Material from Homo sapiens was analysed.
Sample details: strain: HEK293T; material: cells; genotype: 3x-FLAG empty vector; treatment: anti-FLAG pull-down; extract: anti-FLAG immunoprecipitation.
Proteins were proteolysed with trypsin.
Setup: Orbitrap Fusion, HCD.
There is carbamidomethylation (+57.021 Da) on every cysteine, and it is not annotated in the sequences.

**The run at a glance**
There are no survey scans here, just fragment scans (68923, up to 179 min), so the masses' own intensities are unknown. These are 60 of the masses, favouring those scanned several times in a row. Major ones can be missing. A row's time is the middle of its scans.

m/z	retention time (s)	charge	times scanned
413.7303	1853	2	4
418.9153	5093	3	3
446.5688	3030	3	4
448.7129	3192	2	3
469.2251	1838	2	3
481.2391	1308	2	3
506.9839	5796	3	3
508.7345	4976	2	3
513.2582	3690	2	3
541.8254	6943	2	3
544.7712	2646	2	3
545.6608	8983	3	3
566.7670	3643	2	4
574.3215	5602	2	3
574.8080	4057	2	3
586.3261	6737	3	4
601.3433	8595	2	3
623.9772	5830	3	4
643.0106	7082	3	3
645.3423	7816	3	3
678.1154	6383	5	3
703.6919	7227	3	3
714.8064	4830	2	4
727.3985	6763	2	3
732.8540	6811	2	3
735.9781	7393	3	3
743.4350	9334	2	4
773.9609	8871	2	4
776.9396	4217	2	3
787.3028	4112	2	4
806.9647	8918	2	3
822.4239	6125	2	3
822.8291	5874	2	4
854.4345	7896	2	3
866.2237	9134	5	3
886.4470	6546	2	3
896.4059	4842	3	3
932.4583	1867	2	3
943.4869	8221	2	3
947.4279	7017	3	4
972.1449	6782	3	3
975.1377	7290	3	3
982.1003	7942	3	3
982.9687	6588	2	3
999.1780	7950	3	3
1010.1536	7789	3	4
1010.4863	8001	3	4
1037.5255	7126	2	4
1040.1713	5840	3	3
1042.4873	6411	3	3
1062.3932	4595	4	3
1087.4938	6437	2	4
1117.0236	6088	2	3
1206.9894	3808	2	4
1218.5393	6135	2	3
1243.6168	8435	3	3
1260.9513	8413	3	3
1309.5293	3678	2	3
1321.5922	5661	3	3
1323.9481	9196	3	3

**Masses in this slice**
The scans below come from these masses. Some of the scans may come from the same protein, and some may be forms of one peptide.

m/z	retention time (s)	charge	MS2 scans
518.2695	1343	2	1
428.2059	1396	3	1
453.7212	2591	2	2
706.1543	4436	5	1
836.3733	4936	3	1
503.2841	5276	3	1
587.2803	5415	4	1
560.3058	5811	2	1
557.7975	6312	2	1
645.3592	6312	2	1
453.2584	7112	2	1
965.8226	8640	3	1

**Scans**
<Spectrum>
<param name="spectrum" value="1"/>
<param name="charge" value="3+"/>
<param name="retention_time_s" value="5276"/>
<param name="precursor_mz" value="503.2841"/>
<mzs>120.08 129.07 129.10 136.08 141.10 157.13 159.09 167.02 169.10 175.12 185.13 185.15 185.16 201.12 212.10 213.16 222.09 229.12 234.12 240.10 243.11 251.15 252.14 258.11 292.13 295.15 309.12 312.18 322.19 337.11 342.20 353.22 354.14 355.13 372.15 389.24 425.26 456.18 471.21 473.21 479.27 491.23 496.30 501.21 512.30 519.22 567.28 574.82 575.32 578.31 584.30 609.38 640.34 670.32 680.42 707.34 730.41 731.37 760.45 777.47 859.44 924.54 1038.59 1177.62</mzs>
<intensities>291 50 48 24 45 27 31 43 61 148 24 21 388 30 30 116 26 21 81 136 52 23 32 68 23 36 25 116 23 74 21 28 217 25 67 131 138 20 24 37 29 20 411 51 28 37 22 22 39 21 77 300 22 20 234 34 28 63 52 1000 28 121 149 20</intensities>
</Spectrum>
Candidate: LVEQNFPAIAIHR (0.99)
From: Spliceosome RNA helicase DDX39B (DDX39B, Q13838) (or a close relative)
Peak annotations:
y1+: 175.12
y2+: 312.18
y3+: 425.26
y4+: 496.30
y5+: 609.38
y6+: 680.42
y7+: 777.47
y7++: 389.24
y8+: 924.54
y9+: 1038.59
b2+: 213.16
b3+: 342.20
b5+: 584.30
b6+: 731.37
y2-NH3+: 295.15
y4-NH3+: 479.27
y7-NH3+: 760.45
y10-NH3++: 575.32
b5-NH3+: 567.28
a2+: 185.16
internal-PA-CO: 141.10
internal-AI-CO: 157.13
internal-PA: 169.10
internal-AI: 185.13
internal-VE-CO: 201.12
internal-VE: 229.12
internal-EQ-H2O: 240.10
internal-QN: 243.11
internal-IH: 251.15
internal-EQ: 258.11
internal-AIH: 322.19
internal-PAIA: 353.22
internal-EQN-H2O: 354.14
internal-EQN: 372.15
internal-EQNF: 519.22
Imm-F: 120.08

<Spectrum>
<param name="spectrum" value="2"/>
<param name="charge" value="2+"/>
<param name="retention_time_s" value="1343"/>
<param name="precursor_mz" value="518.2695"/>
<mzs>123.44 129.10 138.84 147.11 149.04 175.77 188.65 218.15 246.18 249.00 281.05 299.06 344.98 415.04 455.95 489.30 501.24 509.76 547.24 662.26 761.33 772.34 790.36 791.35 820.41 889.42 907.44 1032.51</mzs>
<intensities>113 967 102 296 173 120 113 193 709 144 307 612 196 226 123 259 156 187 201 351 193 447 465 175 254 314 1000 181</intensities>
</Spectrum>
Candidate: KSESDKDVK (0.99)
From: Serine/arginine-rich splicing factor 11 (SRSF11, Q05519)
Peak annotations:
y1+: 147.11
y2+: 246.18
y4+: 489.30
y7+: 820.41
y8+: 907.44
b5+: 547.24
b7+: 790.36
b8+: 889.42
y1-H2O+: 129.10
b7-H2O+: 772.34
prec-NH3++: 509.76

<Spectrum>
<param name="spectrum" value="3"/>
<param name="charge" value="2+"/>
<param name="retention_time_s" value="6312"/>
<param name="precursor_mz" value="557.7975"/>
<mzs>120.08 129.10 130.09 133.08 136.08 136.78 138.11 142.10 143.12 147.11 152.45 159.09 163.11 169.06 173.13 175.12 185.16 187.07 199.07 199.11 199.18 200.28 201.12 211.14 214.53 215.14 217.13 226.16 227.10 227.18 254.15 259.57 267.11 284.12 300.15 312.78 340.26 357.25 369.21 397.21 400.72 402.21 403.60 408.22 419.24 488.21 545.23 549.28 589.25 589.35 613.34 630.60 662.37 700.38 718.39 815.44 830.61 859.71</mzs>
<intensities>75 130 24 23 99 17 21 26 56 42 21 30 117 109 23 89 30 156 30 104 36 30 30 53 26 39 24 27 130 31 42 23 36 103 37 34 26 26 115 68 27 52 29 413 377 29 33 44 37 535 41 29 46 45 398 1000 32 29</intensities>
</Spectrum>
Candidate: EGLPEGIPFR (0.99)
From: General transcription factor II-I (GTF2I, P78347)
Peak annotations:
y1+: 175.12
y3+: 419.24
y5+: 589.35
y6+: 718.39
y7+: 815.44
y7++: 408.22
b2+: 187.07
b3+: 300.15
b4+: 397.21
y3-NH3+: 402.21
y6-H2O+: 700.38
b2-H2O+: 169.06
a4+: 369.21
prec-NH3++: 549.28
internal-PE-CO: 199.11
internal-LP: 211.14
internal-PE: 227.10
internal-PEG: 284.12
Imm-F: 120.08

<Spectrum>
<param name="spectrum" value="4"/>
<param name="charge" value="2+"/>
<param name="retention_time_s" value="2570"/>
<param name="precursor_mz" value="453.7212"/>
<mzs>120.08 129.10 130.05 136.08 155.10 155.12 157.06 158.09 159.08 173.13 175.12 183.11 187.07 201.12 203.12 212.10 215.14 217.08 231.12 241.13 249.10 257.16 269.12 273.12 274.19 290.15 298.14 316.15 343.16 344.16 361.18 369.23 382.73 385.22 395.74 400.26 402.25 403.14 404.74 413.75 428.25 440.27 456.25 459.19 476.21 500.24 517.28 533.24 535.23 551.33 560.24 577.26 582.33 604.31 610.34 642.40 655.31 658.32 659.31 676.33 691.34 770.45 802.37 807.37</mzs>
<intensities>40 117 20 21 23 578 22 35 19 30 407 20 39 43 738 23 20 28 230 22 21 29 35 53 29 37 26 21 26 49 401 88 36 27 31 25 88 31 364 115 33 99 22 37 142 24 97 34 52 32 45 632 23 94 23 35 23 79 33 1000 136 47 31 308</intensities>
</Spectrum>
Candidate: VMVTDADR (0.99)
From: General transcription factor II-I (GTF2I, P78347)
Peak annotations:
y1+: 175.12
y2+: 290.15
y3+: 361.18
y4+: 476.21
y5+: 577.26
y6+: 676.33
y7+: 807.37
b2+: 231.12
y1-NH3+: 158.09
y2-NH3+: 273.12
y3-NH3+: 344.16
y4-NH3+: 459.19
y5-NH3+: 560.24
y6-H2O+: 658.32
y6-NH3+: 659.31
a2+: 203.12
internal-DA-CO: 159.08
internal-VT-CO: 173.13
internal-VT-H2O: 183.11
internal-DA: 187.07
internal-VT: 201.12
internal-TD: 217.08
internal-VTD-H2O: 298.14
internal-VTD: 316.15
internal-TDAD: 403.14

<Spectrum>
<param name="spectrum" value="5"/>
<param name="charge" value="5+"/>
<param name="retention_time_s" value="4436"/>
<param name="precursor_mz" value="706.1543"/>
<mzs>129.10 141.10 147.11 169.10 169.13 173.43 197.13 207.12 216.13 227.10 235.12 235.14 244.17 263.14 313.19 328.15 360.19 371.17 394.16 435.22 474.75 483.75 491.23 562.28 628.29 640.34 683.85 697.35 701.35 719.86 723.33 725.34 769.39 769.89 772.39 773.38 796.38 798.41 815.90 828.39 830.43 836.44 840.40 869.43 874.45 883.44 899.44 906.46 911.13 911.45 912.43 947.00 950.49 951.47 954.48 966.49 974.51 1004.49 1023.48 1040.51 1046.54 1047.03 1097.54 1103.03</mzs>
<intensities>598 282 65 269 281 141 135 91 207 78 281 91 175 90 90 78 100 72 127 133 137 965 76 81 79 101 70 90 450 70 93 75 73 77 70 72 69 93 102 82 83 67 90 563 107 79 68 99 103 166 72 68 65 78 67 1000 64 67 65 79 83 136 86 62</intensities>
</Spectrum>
Candidate: APVYMPHPETPSKPSPCLVGEASKPPAPSEGSPK (0.90)
From: Calmodulin-regulated spectrin-associated protein 3 (CAMSAP3, Q9P1Y5)
Peak annotations:
y1+: 147.11
y2+: 244.17
y7+: 701.35
y8+: 772.39
y9+: 869.43
y9++: 435.22
y10+: 966.49
y10++: 483.75
y15++: 719.86
y16++: 769.39
y19++: 954.48
y21++: 1046.54
y27+++: 911.13
b2+: 169.10
b5+: 562.28
b7+: 796.38
y1-H2O+: 129.10
y3-H2O+: 313.19
y10-H2O++: 474.75
a2+: 141.10
internal-PV-CO: 169.13
internal-PV: 197.13
internal-PH-CO: 207.12
internal-SK: 216.13
internal-PE: 227.10
internal-PH: 235.12
internal-VY-CO: 235.14
internal-VY: 263.14
internal-PET: 328.15
internal-PVY: 360.19
internal-PCL: 371.17
internal-PVYM: 491.23
y16++ iso1: 769.89
y21++ iso1: 1047.03

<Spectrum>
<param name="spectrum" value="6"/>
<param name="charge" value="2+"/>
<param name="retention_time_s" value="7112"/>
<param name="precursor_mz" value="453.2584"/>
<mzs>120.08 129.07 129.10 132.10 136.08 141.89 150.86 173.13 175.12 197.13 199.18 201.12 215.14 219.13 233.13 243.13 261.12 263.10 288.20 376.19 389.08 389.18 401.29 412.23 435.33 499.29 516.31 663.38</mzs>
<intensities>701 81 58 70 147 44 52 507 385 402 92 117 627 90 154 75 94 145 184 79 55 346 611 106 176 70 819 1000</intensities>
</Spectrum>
Candidate: EIFDLIR (0.99)
From: Cytosolic iron-sulfur assembly component 2B (CIAO2B, Q9Y3D0)
Peak annotations:
y1+: 175.12
y2+: 288.20
y3+: 401.29
y4+: 516.31
y5+: 663.38
b2+: 243.13
y4-NH3+: 499.29
a2+: 215.14
internal-FD: 263.10
internal-IFD: 376.19
Imm-F: 120.08

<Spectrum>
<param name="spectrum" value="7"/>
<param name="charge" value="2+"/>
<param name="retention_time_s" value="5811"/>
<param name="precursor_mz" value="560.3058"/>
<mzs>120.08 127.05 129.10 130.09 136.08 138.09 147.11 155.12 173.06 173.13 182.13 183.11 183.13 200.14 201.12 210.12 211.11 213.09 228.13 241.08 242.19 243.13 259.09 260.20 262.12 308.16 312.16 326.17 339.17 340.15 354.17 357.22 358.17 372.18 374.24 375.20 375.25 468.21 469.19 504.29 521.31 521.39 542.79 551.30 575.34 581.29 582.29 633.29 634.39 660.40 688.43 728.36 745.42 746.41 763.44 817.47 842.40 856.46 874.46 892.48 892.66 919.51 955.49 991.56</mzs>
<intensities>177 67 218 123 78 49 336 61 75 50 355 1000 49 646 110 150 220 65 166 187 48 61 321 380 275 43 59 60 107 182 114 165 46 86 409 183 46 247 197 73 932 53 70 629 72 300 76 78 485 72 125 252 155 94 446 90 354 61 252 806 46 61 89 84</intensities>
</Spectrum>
Candidate: QVEEIFNLK (0.99)
From: General transcription factor II-I (GTF2I, P78347)
Peak annotations:
y1+: 147.11
y2+: 260.20
y3+: 374.24
y4+: 521.31
y5+: 634.39
y6+: 763.44
y7+: 892.48
b2+: 228.13
y1-H2O+: 129.10
y1-NH3+: 130.09
y2-H2O+: 242.19
y3-NH3+: 357.22
y6-H2O+: 745.42
y6-NH3+: 746.41
y7-H2O+: 874.46
b2-H2O+: 210.12
b2-NH3+: 211.11
b3-H2O+: 339.17
b3-NH3+: 340.15
b4-H2O+: 468.21
b4-NH3+: 469.19
b5-H2O+: 581.29
b6-H2O+: 728.36
b7-H2O+: 842.40
b8-H2O+: 955.49
a2+: 200.14
prec-H2O++: 551.30
internal-EE-H2O: 241.08
internal-EI: 243.13
internal-EE: 259.09
internal-FN: 262.12
internal-IFN: 375.20
Imm-F: 120.08

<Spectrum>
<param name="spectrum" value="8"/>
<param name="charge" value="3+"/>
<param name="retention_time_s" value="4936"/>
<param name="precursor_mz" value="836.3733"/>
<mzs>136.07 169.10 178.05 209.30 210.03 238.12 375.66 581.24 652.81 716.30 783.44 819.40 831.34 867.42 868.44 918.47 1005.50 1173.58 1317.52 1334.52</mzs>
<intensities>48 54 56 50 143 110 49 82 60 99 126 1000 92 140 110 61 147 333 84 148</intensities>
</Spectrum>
Candidate: ERDWEN(deam)GSNASSPASVPEYTGPR (0.35); or something unlisted (0.65)
From: Calmodulin-regulated spectrin-associated protein 3 (CAMSAP3, Q9P1Y5), if the peptide is right
Peak annotations:
y7+: 819.40
y8+: 918.47
y9+: 1005.50
y11+: 1173.58
b5+: 716.30
b6+: 831.34
b12+: 1334.52
b12-NH3+: 1317.52
internal-PA: 169.10
Imm-Y: 136.07

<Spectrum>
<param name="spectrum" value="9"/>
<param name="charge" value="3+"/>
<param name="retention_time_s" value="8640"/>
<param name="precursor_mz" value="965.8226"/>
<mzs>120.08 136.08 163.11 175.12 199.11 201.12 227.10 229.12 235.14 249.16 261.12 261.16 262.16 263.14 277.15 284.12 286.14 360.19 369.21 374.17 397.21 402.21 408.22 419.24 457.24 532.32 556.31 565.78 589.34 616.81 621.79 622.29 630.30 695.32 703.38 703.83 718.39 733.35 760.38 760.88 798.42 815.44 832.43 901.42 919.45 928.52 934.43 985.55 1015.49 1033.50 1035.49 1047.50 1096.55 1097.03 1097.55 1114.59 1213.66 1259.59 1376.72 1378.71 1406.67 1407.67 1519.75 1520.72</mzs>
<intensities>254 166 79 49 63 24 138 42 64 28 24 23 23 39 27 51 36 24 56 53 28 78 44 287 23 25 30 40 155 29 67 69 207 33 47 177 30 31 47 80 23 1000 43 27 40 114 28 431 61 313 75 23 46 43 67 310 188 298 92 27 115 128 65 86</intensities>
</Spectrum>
Compared with scan 3, the neutral mass is about 1780.87 Da heavier. The peaks in common include that scan's y1+, y3+, y5+, y6+, y7+ and y7++.
Candidate: VPYPVFESNPEFLYVEGLPEGIPFR (0.95)
From: General transcription factor II-I (GTF2I, P78347)
Peak annotations:
y1+: 175.12
y3+: 419.24
y4+: 532.32
y5+: 589.34
y6+: 718.39
y7+: 815.44
y7++: 408.22
y8+: 928.52
y9+: 985.55
y10+: 1114.59
y11+: 1213.66
y12+: 1376.72
b3+: 360.19
b4+: 457.24
b5+: 556.31
b6+: 703.38
b7+: 832.43
b8+: 919.45
b9+: 1033.50
b11+: 1259.59
b12+: 1406.67
b13+: 1519.75
y3-NH3+: 402.21
y7-NH3+: 798.42
y10-NH3+: 1097.55
b9-H2O+: 1015.49
internal-PE-CO: 199.11
internal-VE-CO: 201.12
internal-PE: 227.10
internal-VE: 229.12
internal-YV-CO: 235.14
internal-LY-CO: 249.16
internal-PY: 261.12
internal-FL: 261.16
internal-YV: 263.14
internal-LY: 277.15
internal-PEG: 284.12
internal-VEG: 286.14
internal-PEF: 374.17
internal-EGLP: 397.21
Imm-F: 120.08
Imm-Y: 136.08
b12+ iso1: 1407.67

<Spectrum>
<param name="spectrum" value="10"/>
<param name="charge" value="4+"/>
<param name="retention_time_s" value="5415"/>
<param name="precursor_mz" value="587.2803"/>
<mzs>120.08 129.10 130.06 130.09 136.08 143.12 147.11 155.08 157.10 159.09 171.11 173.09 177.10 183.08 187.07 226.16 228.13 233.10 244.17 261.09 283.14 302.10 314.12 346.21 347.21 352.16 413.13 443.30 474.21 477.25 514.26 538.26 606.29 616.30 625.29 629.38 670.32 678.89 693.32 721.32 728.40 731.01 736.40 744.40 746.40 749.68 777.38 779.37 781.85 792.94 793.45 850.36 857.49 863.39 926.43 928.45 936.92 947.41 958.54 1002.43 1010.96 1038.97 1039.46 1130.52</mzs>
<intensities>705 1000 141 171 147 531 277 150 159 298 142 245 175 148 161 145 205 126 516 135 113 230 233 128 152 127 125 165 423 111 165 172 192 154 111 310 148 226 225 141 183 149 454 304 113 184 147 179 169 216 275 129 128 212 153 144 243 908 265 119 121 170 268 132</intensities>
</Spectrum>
Candidate: VGLGFFYKDEDKPEDEMAQK (0.99)
From: Calmodulin-regulated spectrin-associated protein 3 (CAMSAP3, Q9P1Y5)
Peak annotations:
y1+: 147.11
y3+: 346.21
y4+: 477.25
y5+: 606.29
y6+: 721.32
y7+: 850.36
y8+: 947.41
y8++: 474.21
y9++: 538.26
y13++: 781.85
y14++: 863.39
y15++: 936.92
y17++: 1038.97
y19+++: 749.68
b2+: 157.10
b9++: 514.26
y1-NH3+: 130.09
b16-H2O++: 926.43
a2+: 129.10
internal-GL-CO: 143.12
internal-GL: 171.11
internal-KP: 226.16
internal-GLG: 228.13
internal-EM-CO: 233.10
internal-EM: 261.09
internal-GFF: 352.16
Imm-F: 120.08
Imm-Y: 136.08
y17++ iso1: 1039.46

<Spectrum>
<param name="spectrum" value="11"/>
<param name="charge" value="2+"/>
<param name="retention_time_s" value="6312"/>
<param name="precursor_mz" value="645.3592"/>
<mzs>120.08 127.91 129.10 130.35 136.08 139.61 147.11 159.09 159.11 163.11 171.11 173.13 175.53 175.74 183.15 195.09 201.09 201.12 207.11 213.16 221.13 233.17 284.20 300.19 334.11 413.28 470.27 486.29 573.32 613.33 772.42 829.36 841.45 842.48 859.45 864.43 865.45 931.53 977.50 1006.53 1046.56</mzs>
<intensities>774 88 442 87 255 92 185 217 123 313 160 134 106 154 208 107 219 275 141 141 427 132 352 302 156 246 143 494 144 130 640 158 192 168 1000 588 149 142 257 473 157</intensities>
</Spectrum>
Candidate: LGLFSGAASPELK (0.99)
From: Zinc finger and BTB domain-containing protein 39 (ZBTB39, O15060)
Peak annotations:
y1+: 147.11
y4+: 486.29
y5+: 573.32
y8+: 772.42
y9+: 859.45
y10+: 1006.53
b2+: 171.11
b3+: 284.20
y1-H2O+: 129.10
y9-H2O+: 841.45
Imm-F: 120.08

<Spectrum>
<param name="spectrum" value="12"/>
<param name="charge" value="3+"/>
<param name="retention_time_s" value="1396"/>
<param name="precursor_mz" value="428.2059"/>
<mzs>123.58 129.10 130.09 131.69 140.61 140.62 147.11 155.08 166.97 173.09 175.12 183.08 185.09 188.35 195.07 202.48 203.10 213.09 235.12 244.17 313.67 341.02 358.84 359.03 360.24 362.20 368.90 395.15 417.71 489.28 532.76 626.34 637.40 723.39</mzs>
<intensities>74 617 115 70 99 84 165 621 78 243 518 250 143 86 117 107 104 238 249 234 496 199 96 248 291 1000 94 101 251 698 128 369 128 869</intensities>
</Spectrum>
Candidate: EAETEPHEGKR (0.99)
From: Protein BUD31 homolog (BUD31, P41223)
Peak annotations:
y1+: 175.12
y3+: 360.24
y4+: 489.28
y5+: 626.34
y5++: 313.67
y6+: 723.39
y6++: 362.20
y7-H2O++: 417.71
y9-H2O++: 532.76
b2-H2O+: 183.08
a2+: 173.09
internal-PH: 235.12

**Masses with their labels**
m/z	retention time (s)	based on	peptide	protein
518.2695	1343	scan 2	KSESDKDVK	SRSF11
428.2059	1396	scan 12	EAETEPHEGKR	BUD31
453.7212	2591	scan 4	VMVTDADR	GTF2I
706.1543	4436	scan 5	APVYMPHPETPSKPSPCLVGEASKPPAPSEGSPK	CAMSAP3
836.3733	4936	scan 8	ERDWEN(deam)GSNASSPASVPEYTGPR (only a guess)	CAMSAP3, if the peptide is right
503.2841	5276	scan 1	LVEQNFPAIAIHR	DDX39B (or a close relative)
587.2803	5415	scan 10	VGLGFFYKDEDKPEDEMAQK	CAMSAP3
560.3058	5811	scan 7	QVEEIFNLK	GTF2I
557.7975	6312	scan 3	EGLPEGIPFR	GTF2I
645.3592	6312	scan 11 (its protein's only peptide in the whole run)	LGLFSGAASPELK	ZBTB39 (rests on one peptide)
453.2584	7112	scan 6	EIFDLIR	CIAO2B
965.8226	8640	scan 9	VPYPVFESNPEFLYVEGLPEGIPFR	GTF2I

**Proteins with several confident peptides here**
- Scans 3, 4, 7 and 9: 4 peptides of General transcription factor II-I (GTF2I, P78347). These scans cover residues 199-206, 400-409, 574-582 and 595-619 of its 998 residues.
- Scans 5 and 10: 2 peptides of Calmodulin-regulated spectrin-associated protein 3 (CAMSAP3, Q9P1Y5). These scans cover residues 516-549 and 883-902 of its 1249 residues. Scan 8 may belong here too.